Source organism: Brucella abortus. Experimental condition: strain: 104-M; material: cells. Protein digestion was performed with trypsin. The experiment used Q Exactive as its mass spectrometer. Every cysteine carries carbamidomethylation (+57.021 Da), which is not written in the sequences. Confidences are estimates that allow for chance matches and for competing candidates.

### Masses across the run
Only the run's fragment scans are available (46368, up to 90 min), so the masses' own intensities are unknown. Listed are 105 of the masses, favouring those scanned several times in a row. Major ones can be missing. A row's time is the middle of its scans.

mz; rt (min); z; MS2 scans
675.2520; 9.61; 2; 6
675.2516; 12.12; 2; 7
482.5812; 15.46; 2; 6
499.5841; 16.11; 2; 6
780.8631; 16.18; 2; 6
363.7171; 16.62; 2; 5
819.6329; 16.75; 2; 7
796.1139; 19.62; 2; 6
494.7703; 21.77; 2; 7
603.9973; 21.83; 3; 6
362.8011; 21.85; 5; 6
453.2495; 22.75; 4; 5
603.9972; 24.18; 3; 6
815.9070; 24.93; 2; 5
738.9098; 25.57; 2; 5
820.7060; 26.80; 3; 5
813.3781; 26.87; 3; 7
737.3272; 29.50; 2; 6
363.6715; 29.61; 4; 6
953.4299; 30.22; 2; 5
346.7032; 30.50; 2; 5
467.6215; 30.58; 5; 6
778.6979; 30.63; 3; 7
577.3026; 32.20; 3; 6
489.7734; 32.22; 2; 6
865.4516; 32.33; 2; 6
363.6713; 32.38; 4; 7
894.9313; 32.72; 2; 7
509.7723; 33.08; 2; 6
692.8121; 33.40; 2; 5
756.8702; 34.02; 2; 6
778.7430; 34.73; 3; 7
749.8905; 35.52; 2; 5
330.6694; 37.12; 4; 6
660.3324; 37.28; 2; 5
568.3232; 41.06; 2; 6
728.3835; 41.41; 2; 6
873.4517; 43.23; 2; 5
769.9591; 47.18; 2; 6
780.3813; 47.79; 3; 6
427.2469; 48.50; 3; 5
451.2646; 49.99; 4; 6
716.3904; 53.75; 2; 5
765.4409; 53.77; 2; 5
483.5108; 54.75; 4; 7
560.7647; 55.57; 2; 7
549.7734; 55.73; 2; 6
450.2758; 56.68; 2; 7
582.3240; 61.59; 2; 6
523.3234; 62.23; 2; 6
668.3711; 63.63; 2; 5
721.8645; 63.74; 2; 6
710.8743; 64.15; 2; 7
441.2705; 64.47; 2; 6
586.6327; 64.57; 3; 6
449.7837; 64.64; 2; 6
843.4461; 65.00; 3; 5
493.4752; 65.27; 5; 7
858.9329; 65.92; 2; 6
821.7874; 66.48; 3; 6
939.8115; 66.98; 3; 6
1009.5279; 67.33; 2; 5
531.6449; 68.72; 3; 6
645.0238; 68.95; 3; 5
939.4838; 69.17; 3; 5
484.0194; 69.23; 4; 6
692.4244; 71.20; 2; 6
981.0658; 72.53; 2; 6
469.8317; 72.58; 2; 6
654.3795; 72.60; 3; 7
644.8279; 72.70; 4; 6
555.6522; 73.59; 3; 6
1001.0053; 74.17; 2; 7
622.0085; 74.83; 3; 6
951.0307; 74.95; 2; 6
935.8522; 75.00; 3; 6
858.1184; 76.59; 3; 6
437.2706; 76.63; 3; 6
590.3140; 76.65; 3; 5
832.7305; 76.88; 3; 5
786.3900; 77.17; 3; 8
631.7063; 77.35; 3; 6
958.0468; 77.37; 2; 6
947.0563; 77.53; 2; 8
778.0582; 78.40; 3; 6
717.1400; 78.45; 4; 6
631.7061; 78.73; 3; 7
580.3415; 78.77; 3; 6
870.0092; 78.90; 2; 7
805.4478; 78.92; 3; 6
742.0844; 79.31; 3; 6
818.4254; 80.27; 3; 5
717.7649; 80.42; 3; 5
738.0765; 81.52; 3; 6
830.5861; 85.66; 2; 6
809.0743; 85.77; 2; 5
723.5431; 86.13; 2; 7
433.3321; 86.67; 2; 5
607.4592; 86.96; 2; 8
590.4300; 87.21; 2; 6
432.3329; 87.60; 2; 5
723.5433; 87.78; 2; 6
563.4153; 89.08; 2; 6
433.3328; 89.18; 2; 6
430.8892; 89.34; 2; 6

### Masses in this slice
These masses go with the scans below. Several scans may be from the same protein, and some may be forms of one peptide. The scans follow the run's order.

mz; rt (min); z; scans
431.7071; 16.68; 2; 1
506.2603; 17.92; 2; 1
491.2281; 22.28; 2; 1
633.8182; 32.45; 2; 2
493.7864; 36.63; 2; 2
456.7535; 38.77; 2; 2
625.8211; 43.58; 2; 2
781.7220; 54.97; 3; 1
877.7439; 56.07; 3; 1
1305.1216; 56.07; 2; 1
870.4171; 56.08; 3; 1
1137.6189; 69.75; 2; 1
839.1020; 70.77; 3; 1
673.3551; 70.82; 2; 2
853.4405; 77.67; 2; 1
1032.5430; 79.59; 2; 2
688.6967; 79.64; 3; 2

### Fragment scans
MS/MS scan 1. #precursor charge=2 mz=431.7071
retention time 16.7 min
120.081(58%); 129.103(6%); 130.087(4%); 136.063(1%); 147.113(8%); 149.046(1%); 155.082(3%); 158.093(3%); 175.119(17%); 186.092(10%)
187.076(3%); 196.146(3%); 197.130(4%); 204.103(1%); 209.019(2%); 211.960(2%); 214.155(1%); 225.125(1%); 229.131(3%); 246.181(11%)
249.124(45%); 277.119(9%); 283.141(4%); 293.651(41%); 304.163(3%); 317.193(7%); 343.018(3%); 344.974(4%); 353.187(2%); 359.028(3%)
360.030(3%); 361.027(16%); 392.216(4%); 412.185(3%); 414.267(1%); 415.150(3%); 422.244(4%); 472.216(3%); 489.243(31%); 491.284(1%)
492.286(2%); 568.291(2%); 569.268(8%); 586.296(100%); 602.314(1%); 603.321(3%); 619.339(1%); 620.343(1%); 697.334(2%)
Call: FEPGQER [0.95]
Identified fragments: 120.081 [F immonium]; 155.082 [internal PG]; 158.093 [y1-17]; 175.119 [y1]; 249.124 [a2]; 277.119 [b2]; 283.141 [internal PGQ]; 293.651 [y5^2]; 304.163 [y2]; 412.185 [internal EPGQ]; 472.216 [y4-17]; 489.243 [y4]; 568.291 [y5-18]; 569.268 [y5-17]; 586.296 [y5]; 697.334 [y6-18]

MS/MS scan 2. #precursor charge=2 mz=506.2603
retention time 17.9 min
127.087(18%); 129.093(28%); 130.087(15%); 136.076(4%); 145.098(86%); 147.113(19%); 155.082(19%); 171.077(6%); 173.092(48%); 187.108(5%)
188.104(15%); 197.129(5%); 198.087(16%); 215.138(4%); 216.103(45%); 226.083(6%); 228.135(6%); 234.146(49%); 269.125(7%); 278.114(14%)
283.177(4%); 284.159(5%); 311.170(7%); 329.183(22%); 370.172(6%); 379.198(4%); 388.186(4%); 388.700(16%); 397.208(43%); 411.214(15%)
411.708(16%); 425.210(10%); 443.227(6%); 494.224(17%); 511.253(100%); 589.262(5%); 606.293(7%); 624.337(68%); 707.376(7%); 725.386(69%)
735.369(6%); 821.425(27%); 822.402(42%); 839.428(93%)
Call: ATNTINYSK [0.99]
Identified fragments: 130.087 [y1-17]; 136.076 [Y immonium]; 145.098 [a2]; 147.113 [y1]; 155.082 [b2-18]; 173.092 [b2]; 197.129 [internal TI-18]; 215.138 [internal TI]; 228.135 [internal IN]; 234.146 [y2]; 269.125 [b3-18]; 278.114 [internal NY]; 311.170 [internal NTI-18]; 329.183 [internal NTI]; 370.172 [b4-18]; 379.198 [y3-18]; 388.186 [b4]; 397.208 [y3]; 411.214 [y7-18^2]; 411.708 [y7-17^2]; 443.227 [internal NTIN]; 494.224 [y4-17]; 511.253 [y4]; 624.337 [y5]; 707.376 [y6-18]; 725.386 [y6]; 821.425 [y7-18]; 822.402 [y7-17]; 839.428 [y7]

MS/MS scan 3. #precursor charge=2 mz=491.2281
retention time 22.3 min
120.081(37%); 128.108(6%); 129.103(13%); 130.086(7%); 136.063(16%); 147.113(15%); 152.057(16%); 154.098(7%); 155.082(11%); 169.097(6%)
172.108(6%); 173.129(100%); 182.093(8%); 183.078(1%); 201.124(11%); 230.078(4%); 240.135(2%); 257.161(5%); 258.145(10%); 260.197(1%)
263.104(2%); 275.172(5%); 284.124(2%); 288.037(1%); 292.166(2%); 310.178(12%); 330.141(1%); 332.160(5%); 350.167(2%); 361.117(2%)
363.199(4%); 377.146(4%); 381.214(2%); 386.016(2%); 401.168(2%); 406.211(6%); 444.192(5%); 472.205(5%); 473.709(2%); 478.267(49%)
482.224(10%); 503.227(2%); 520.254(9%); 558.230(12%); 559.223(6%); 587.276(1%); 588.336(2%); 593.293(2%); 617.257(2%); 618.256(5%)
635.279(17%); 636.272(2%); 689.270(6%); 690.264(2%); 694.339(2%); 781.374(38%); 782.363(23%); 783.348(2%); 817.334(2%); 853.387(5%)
Call: QAFDNMQK [0.99]
Identified fragments: 120.081 [F immonium]; 129.103 [y1-18]; 130.086 [y1-17]; 147.113 [y1]; 172.108 [a2]; 182.093 [b2-18]; 183.078 [b2-17]; 257.161 [y2-18]; 258.145 [y2-17]; 275.172 [y2]; 330.141 [b3-17]; 361.117 [internal DNM]; 377.146 [internal FDN]; 406.211 [y3]; 444.192 [b4-18]; 482.224 [parent-18^2]; 503.227 [y4-17]; 520.254 [y4]; 558.230 [b5-18]; 559.223 [b5-17]; 618.256 [y5-17]; 635.279 [y5]; 689.270 [b6-18]; 690.264 [b6-17]; 782.363 [y6]; 817.334 [b7-18]; 853.387 [y7]
Another precursor seems to contribute: SISTDPAYK (2+), giving 201.124 [b2]; 310.178 [y2]; 381.214 [y3]; 478.267 [y4]; 593.293 [y5]; 694.339 [y6]; 781.374 [y7]

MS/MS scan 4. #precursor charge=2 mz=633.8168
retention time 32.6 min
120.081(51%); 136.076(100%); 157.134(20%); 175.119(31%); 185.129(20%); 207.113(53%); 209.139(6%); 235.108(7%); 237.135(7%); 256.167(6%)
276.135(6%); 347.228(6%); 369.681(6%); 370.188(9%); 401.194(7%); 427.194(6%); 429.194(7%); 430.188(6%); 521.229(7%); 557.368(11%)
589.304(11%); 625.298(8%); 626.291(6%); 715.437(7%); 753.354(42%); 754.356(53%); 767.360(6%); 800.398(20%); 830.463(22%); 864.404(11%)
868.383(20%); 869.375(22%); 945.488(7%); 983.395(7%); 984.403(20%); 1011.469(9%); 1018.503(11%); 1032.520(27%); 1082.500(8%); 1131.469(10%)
Call: AIAFGAM(+15.99)GTAGQR [0.90]
Identified fragments: 120.081 [F immonium]; 157.134 [a2]; 175.119 [y1]; 185.129 [b2]; 256.167 [b3]; 276.135 [internal AFG]; 589.304 [y6]; 625.298 [parent-17^2]; 800.398 [y9-64]; 864.404 [y9]; 1011.469 [y10]; 1018.503 [y11-64]; 1082.500 [y11]

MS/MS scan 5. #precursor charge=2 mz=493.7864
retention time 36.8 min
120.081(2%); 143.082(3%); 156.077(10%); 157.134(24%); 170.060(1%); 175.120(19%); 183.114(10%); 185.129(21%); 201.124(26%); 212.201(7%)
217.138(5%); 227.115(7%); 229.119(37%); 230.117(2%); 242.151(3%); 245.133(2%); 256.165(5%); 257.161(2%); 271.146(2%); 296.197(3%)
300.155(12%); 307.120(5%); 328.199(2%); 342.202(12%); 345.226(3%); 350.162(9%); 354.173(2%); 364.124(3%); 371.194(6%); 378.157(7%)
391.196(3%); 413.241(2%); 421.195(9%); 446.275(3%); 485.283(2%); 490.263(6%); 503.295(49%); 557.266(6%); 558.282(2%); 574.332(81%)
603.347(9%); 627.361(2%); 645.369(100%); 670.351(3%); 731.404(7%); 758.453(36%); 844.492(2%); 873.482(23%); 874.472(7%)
Call: LDIAAGTAVR [0.99]
Identified fragments: 143.082 [internal AA]; 157.134 [internal IA-28]; 175.120 [y1]; 185.129 [internal IA]; 201.124 [a2]; 229.119 [b2]; 256.165 [internal IAA]; 257.161 [y2-17]; 300.155 [internal DIA]; 328.199 [y3-17]; 342.202 [b3]; 345.226 [y3]; 371.194 [internal DIAA]; 413.241 [b4]; 446.275 [y4]; 485.283 [y5-18]; 503.295 [y5]; 574.332 [y6]; 627.361 [y7-18]; 645.369 [y7]; 758.453 [y8]; 873.482 [y9]

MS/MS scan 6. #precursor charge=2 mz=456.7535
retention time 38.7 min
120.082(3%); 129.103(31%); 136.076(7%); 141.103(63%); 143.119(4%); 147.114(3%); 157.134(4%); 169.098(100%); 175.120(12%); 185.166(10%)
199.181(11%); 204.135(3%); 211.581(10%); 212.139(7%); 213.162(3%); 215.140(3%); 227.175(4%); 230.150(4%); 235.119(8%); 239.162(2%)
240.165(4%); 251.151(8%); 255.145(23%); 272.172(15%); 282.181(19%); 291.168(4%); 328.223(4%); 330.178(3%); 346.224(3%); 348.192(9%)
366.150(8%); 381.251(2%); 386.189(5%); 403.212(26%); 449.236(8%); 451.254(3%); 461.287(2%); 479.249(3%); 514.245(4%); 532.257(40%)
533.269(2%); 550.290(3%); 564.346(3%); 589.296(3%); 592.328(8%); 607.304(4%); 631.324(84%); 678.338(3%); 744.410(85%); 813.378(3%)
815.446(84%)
Call: PAIVEMPR [0.99]
Identified fragments: 141.103 [a2]; 169.098 [b2]; 175.120 [y1]; 185.166 [internal IV-28]; 213.162 [internal IV]; 255.145 [y2-17]; 272.172 [y2]; 282.181 [b3]; 381.251 [b4]; 386.189 [y3-17]; 403.212 [y3]; 514.245 [y4-18]; 532.257 [y4]; 631.324 [y5]; 744.410 [y6]; 815.446 [y7]

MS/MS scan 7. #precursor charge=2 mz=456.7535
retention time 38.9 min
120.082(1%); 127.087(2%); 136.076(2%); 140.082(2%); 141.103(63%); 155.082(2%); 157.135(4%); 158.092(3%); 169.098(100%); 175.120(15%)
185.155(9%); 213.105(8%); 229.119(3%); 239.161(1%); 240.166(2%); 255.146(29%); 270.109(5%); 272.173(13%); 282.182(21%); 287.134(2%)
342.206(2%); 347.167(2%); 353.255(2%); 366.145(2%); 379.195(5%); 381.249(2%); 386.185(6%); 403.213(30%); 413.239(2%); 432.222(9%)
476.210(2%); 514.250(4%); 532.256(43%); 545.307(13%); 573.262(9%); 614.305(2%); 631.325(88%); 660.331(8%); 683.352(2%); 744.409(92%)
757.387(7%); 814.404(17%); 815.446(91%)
Same precursor as scan 6 and at about the same time. Shared peaks include that scan's b4, y1, y2, y3, y4, y5, y6 and y7.
Call: PAIVEMPR [0.99]
Identified fragments: 141.103 [a2]; 158.092 [y1-17]; 169.098 [b2]; 175.120 [y1]; 229.119 [internal VE]; 255.146 [y2-17]; 272.173 [y2]; 282.182 [b3]; 342.206 [internal IVE]; 353.255 [a4]; 381.249 [b4]; 386.185 [y3-17]; 403.213 [y3]; 413.239 [internal AIVE]; 514.250 [y4-18]; 532.256 [y4]; 614.305 [y5-17]; 631.325 [y5]; 744.409 [y6]; 815.446 [y7]

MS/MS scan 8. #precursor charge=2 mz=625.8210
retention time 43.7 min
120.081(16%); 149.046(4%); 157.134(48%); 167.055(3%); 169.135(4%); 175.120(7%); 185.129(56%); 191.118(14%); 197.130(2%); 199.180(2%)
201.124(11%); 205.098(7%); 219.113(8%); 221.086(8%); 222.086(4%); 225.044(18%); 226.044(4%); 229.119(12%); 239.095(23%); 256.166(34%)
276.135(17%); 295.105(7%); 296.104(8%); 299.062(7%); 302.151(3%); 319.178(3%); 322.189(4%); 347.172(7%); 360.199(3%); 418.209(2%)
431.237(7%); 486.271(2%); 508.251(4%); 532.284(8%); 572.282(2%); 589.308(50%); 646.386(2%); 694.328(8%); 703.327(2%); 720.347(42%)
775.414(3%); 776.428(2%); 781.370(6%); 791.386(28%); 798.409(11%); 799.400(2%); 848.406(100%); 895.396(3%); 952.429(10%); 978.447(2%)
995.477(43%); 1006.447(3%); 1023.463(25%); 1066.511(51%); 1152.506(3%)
Against scan 4, the neutral mass is about 15.99 Da lighter. Recurring here: scan 4's b2, b3, y1 and y6. Shifted by that mass: that scan's y9 to 848.406, y10 to 995.477, y11 to 1066.511.
Call: AIAFGAMGTAGQR [0.99]
Identified fragments: 120.081 [F immonium]; 157.134 [a2]; 175.120 [y1]; 185.129 [b2]; 191.118 [internal AF-28]; 205.098 [internal FG]; 219.113 [internal AF]; 256.166 [b3]; 276.135 [internal AFG]; 347.172 [internal AFGA]; 360.199 [y3]; 431.237 [y4]; 532.284 [y5]; 572.282 [y6-17]; 589.308 [y6]; 703.327 [y7-17]; 720.347 [y7]; 791.386 [y8]; 848.406 [y9]; 978.447 [y10-17]; 995.477 [y10]; 1066.511 [y11]

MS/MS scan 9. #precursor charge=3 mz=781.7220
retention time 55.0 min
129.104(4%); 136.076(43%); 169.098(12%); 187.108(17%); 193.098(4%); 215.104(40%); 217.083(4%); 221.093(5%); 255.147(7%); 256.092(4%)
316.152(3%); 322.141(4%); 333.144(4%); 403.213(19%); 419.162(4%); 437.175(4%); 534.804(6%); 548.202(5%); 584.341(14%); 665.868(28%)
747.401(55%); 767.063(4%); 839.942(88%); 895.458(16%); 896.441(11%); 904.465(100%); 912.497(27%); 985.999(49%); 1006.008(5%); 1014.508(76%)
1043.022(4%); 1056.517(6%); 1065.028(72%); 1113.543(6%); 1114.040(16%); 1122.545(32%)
Call: VDTGYENAYYVRPAIVEMPR [0.99]
Identified fragments: 136.076 [Y immonium]; 169.098 [internal PA]; 187.108 [a2]; 193.098 [internal GY-28]; 215.104 [b2]; 217.083 [internal DT]; 221.093 [internal GY]; 255.147 [y2-17]; 316.152 [b3]; 322.141 [internal TGY]; 403.213 [y3]; 534.804 [y9^2]; 584.341 [y10^2]; 665.868 [y11^2]; 747.401 [y12^2]; 839.942 [y14^2]; 904.465 [y15^2]; 912.497 [y8]; 985.999 [y16^2]; 1014.508 [y17^2]; 1056.517 [y18-17^2]; 1065.028 [y18^2]; 1113.543 [y19-18^2]; 1114.040 [y19-17^2]; 1122.545 [y19^2]

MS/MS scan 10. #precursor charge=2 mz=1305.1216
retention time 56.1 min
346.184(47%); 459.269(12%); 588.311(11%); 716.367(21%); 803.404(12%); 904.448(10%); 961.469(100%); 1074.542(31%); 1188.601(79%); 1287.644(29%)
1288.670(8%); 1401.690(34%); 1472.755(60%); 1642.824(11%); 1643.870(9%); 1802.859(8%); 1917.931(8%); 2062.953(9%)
Call: FLSAEGSDCGIANVNIGTSGAEIGGGR [0.99]
Identified fragments: 346.184 [y4]; 459.269 [y5]; 588.311 [y6]; 716.367 [y8]; 803.404 [y9]; 904.448 [y10]; 961.469 [y11]; 1074.542 [y12]; 1188.601 [y13]; 1287.644 [y14]; 1401.690 [y15]; 1472.755 [y16]; 1642.824 [y18]; 1802.859 [y19]; 1917.931 [y20]

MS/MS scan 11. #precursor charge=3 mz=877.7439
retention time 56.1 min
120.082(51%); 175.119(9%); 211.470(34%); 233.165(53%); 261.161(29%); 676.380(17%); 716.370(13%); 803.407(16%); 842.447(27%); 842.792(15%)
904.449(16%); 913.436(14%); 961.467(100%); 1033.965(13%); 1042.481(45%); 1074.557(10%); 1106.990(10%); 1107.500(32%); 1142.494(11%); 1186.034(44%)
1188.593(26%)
Call: FLSAEGSDCGIANVNIGTSGAEIGGGR with a sodium ion in place of a proton (+21.982 Da); the site is not settled [0.40]
Identified fragments: 120.082 [F immonium]; 175.119 [y1]; 233.165 [a2]; 261.161 [b2]; 716.370 [y8]; 803.407 [y9]; 904.449 [y10]; 961.467 [y11]; 1033.965 [y22-17^2]; 1042.481 [y22^2]; 1074.557 [y12]; 1106.990 [y23^2]; 1142.494 [y24^2]; 1186.034 [y25^2]; 1188.593 [y13]

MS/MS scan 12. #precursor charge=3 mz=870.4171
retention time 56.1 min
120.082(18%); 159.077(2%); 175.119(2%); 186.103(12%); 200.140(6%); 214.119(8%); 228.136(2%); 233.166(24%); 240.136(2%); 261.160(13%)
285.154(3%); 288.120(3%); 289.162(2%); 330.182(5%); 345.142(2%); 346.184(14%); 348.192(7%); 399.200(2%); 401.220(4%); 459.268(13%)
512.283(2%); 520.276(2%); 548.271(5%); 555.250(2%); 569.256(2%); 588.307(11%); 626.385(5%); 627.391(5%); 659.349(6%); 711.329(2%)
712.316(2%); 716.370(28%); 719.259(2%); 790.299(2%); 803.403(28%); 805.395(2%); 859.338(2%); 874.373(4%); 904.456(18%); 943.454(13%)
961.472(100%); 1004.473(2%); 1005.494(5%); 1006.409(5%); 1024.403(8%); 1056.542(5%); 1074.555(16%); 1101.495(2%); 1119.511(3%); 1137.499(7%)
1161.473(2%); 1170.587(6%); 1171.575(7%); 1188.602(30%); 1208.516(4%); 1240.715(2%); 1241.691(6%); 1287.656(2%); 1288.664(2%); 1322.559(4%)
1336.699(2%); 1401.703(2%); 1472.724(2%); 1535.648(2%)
The same neutral mass as scan 10, in a different charge state and at about the same time. Recurring here: that scan's y8, y9, y10, y11, y12, y13, y14 and y15.
Call: FLSAEGSDCGIANVNIGTSGAEIGGGR [0.99]
Identified fragments: 120.082 [F immonium]; 159.077 [internal SA]; 175.119 [y1]; 200.140 [internal NI-28]; 214.119 [internal NV]; 228.136 [internal NI]; 233.166 [a2]; 261.160 [b2]; 285.154 [internal ANV]; 288.120 [internal SAE]; 289.162 [y3]; 330.182 [y7^2]; 345.142 [internal SAEG]; 346.184 [y4]; 348.192 [b3]; 399.200 [internal ANVN]; 401.220 [b4-18]; 459.268 [y5]; 520.276 [a5]; 548.271 [b5]; 588.307 [y6]; 659.349 [y7]; 716.370 [y8]; 803.403 [y9]; 904.456 [y10]; 943.454 [y11-18]; 961.472 [y11]; 1024.403 [b10]; 1056.542 [y12-18]; 1074.555 [y12]; 1137.499 [b11]; 1170.587 [y13-18]; 1171.575 [y13-17]; 1188.602 [y13]; 1208.516 [b12]; 1287.656 [y14]; 1288.664 [y14+i]; 1322.559 [b13]; 1401.703 [y15]

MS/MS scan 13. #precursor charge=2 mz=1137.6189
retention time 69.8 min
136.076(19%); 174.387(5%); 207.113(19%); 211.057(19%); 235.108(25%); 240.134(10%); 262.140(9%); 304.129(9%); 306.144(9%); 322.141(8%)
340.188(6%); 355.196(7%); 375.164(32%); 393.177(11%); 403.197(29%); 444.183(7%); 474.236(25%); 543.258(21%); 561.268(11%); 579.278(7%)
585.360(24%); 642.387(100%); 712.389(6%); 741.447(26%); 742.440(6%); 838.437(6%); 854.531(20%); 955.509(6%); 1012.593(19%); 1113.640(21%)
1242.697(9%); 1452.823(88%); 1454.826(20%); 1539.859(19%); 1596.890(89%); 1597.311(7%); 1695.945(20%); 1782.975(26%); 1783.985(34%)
Call: AYASVSVGSPLETSALVGPLIDK [0.99]
Identified fragments: 136.076 [Y immonium]; 207.113 [a2]; 235.108 [b2]; 262.140 [y2]; 304.129 [internal YAS-18]; 306.144 [b3]; 322.141 [internal YAS]; 340.188 [internal PLE]; 355.196 [internal GSPL]; 375.164 [b4-18]; 393.177 [b4]; 474.236 [b5-18]; 561.268 [b6-18]; 579.278 [b6]; 585.360 [y5]; 642.387 [y6]; 741.447 [y7]; 854.531 [y8]; 1012.593 [y10]; 1113.640 [y11]; 1242.697 [y12]; 1452.823 [y14]; 1539.859 [y15]; 1596.890 [y16]; 1695.945 [y17]; 1782.975 [y18]; 1783.985 [y18+i]

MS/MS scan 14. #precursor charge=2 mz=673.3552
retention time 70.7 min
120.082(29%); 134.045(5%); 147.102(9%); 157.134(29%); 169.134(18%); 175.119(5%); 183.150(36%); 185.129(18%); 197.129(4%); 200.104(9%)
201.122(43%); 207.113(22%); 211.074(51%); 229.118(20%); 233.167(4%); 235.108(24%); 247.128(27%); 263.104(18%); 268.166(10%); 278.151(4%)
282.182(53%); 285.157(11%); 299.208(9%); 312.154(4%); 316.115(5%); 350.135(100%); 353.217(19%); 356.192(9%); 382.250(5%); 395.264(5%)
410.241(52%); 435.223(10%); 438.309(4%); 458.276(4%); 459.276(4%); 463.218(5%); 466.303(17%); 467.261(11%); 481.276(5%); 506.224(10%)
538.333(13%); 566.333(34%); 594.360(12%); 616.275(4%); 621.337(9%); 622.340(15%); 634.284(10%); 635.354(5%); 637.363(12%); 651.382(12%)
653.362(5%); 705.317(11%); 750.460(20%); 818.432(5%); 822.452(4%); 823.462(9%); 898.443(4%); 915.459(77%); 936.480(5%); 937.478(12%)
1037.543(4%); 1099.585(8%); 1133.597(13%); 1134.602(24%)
Call: ALPLAQGVSFDID [0.99]
Identified fragments: 120.082 [F immonium]; 134.045 [y1]; 157.134 [a2]; 185.129 [b2]; 229.118 [y2-18]; 247.128 [y2]; 282.182 [b3]; 285.157 [internal QGV]; 350.135 [internal SFD]; 356.192 [internal AQGV]; 395.264 [b4]; 410.241 [internal PLAQ]; 438.309 [a5]; 463.218 [internal SFDI]; 466.303 [b5]; 467.261 [internal PLAQG]; 566.333 [internal PLAQGV]; 594.360 [b6]; 651.382 [b7]; 750.460 [b8]; 1099.585 [b11]

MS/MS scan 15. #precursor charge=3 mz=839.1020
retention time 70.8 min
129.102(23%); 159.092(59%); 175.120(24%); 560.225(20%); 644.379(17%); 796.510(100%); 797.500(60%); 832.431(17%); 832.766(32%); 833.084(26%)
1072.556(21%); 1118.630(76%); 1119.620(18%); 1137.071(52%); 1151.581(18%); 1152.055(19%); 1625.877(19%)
Call: none found

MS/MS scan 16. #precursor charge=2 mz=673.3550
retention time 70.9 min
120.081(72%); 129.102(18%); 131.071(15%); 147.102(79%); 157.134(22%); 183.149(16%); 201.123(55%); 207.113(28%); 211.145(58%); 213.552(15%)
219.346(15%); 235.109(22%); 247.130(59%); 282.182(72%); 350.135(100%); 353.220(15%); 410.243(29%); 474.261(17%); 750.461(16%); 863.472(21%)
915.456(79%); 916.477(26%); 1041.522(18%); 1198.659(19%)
The same precursor as scan 14 and at about the same time. The peaks in common include that scan's b3, b8 and y2.
Call: ALPLAQGVSFDID [0.90]
Identified fragments: 120.081 [F immonium]; 157.134 [a2]; 247.130 [y2]; 282.182 [b3]; 350.135 [internal SFD]; 410.243 [internal PLAQ]; 750.461 [b8]

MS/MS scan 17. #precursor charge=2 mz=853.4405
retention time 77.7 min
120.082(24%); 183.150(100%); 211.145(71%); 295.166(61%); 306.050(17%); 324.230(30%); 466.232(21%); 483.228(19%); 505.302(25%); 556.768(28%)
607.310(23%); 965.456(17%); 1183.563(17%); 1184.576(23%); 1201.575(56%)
Call: QEGPVLEETFAPILY [0.60]
Identified fragments: 120.082 [F immonium]; 183.150 [internal PI-28]; 211.145 [internal PI]; 295.166 [y2]; 324.230 [internal PIL]; 505.302 [y4]; 607.310 [b6-17]; 965.456 [b9-18]; 1183.563 [b11-18]; 1184.576 [b11-18+i]; 1201.575 [b11]

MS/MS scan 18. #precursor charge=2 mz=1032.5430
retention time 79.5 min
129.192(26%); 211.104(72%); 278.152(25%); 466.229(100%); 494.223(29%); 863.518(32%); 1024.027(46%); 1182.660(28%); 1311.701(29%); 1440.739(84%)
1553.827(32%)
Call: QEGPVLEETFAPILYVMK [0.90]
Identified fragments: 278.152 [y2]; 494.223 [b5-17]; 1024.027 [parent-17^2]; 1182.660 [y10]; 1311.701 [y11]; 1440.739 [y12]; 1553.827 [y13]

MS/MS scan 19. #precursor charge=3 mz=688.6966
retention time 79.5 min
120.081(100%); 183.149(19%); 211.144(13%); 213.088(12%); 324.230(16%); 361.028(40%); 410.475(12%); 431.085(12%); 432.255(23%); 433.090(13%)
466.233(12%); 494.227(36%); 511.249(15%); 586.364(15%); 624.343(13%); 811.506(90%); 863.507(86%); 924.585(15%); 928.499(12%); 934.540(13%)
Call: QEGPVLEETFAPILYVMK [0.60]
Identified fragments: 120.081 [F immonium]; 183.149 [internal PI-28]; 211.144 [internal PI]; 324.230 [internal PIL]; 432.255 [y7^2]; 494.227 [b5-17]; 511.249 [b5]; 863.507 [y7]; 934.540 [y8]

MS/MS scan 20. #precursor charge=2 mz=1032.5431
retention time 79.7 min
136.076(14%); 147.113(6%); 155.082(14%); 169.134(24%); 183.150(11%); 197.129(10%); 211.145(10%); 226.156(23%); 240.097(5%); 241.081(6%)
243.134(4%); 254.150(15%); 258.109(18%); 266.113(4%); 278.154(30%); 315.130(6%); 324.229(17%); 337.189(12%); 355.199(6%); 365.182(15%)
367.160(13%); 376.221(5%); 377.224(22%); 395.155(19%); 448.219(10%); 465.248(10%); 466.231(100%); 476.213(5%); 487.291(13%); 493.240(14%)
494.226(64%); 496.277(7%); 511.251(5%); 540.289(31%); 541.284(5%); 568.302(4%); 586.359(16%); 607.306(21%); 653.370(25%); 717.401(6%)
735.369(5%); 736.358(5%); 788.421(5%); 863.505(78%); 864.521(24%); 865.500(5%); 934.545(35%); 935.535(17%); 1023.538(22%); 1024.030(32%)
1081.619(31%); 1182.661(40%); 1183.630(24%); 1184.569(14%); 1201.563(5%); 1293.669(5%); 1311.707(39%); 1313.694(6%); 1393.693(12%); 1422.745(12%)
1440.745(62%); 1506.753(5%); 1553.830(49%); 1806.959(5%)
Same precursor as scan 18 and at about the same time. Shared peaks include that scan's y2, y10, y11, y12 and y13.
Call: QEGPVLEETFAPILYVMK [0.99]
Identified fragments: 136.076 [Y immonium]; 147.113 [y1]; 155.082 [internal GP]; 169.134 [internal PV-28]; 183.150 [internal PI-28]; 197.129 [internal PV]; 211.145 [internal PI]; 240.097 [b2-18]; 241.081 [b2-17]; 243.134 [internal LE]; 254.150 [internal GPV]; 258.109 [b2]; 278.154 [y2]; 315.130 [b3]; 324.229 [internal PIL]; 376.221 [internal LYV]; 377.224 [y3]; 395.155 [b4-17]; 487.291 [internal PILY]; 493.240 [b5-18]; 494.226 [b5-17]; 511.251 [b5]; 540.289 [y4]; 568.302 [internal PVLEE]; 586.359 [internal PILYV]; 607.306 [b6-17]; 653.370 [y5]; 717.401 [internal PILYVM]; 735.369 [b7-18]; 736.358 [b7-17]; 863.505 [y7]; 934.545 [y8]; 1023.538 [parent-18^2]; 1024.030 [parent-17^2]; 1081.619 [y9]; 1182.661 [y10]; 1311.707 [y11]; 1393.693 [b13-18]; 1422.745 [y12-18]; 1440.745 [y12]; 1553.830 [y13]; 1806.959 [y16]

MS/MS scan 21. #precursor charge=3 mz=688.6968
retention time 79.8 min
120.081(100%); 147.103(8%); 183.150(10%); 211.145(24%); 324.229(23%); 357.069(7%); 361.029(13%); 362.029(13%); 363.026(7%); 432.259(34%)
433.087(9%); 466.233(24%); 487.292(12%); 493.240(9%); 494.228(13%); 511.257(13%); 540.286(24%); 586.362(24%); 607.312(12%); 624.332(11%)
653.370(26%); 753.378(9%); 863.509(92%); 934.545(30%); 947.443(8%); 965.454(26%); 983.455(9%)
The same neutral mass as scan 20, in a different charge state and at about the same time. The peaks in common include scan 20's b5, y4, y5, y7 and y8.
Call: QEGPVLEETFAPILYVMK [0.90]
Identified fragments: 120.081 [F immonium]; 183.150 [internal PI-28]; 211.145 [internal PI]; 324.229 [internal PIL]; 432.259 [y7^2]; 487.292 [internal PILY]; 493.240 [b5-18]; 494.228 [b5-17]; 511.257 [b5]; 540.286 [y4]; 586.362 [internal PILYV]; 607.312 [b6-17]; 624.332 [b6]; 653.370 [y5]; 753.378 [b7]; 863.509 [y7]; 934.545 [y8]; 965.454 [b9-18]

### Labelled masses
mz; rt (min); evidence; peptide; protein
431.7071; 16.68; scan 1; FEPGQER; ureB1
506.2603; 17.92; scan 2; ATNTINYSK; aldehyde dehydrogenase (NAD(+)) (Q579C7)
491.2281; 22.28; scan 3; QAFDNMQK; aldehyde dehydrogenase (NAD(+)) (Q579C7)
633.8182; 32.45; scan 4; AIAFGAM(+15.99)GTAGQR; aldehyde dehydrogenase (NAD(+)) (Q579C7)
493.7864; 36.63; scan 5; LDIAAGTAVR; ureB1
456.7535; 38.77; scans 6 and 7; PAIVEMPR; aldehyde dehydrogenase (NAD(+)) (Q579C7)
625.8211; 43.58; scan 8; AIAFGAMGTAGQR; aldehyde dehydrogenase (NAD(+)) (Q579C7)
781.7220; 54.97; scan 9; VDTGYENAYYVRPAIVEMPR; aldehyde dehydrogenase (NAD(+)) (Q579C7)
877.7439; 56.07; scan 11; FLSAEGSDCGIANVNIGTSGAEIGGGR with a sodium ion in place of a proton (+21.982 Da); the site is not settled (only a guess); aldehyde dehydrogenase (NAD(+)) (Q579C7), if the peptide is right
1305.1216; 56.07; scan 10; FLSAEGSDCGIANVNIGTSGAEIGGGR; aldehyde dehydrogenase (NAD(+)) (Q579C7)
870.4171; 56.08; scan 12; FLSAEGSDCGIANVNIGTSGAEIGGGR; aldehyde dehydrogenase (NAD(+)) (Q579C7)
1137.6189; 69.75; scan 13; AYASVSVGSPLETSALVGPLIDK; aldehyde dehydrogenase (NAD(+)) (Q579C7)
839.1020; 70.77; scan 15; unknown; -
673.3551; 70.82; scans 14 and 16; ALPLAQGVSFDID; aldehyde dehydrogenase (NAD(+)) (Q579C7)
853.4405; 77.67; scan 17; QEGPVLEETFAPILY (uncertain); aldehyde dehydrogenase (NAD(+)) (Q579C7), if the peptide is right
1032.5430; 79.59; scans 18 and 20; QEGPVLEETFAPILYVMK; aldehyde dehydrogenase (NAD(+)) (Q579C7)
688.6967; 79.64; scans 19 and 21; QEGPVLEETFAPILYVMK; aldehyde dehydrogenase (NAD(+)) (Q579C7)

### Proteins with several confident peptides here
- Scans 1 and 5: 2 peptides of Urease subunit beta 1 (ureB1, P0C1D5). These scans cover residues 61-77 of its 101 residues.
- Scans 2, 3, 4, 6, 7, 8, 9, 10, 12, 13, 14, 16, 18, 20 and 21: 9 peptides of aldehyde dehydrogenase (NAD(+)) (BruAb2_0325, Q579C7). These scans cover residues 285-297, 321-351, 369-406, 439-465 and 479-500 of its 500 residues. Scans 11, 17 and 19 may belong here too.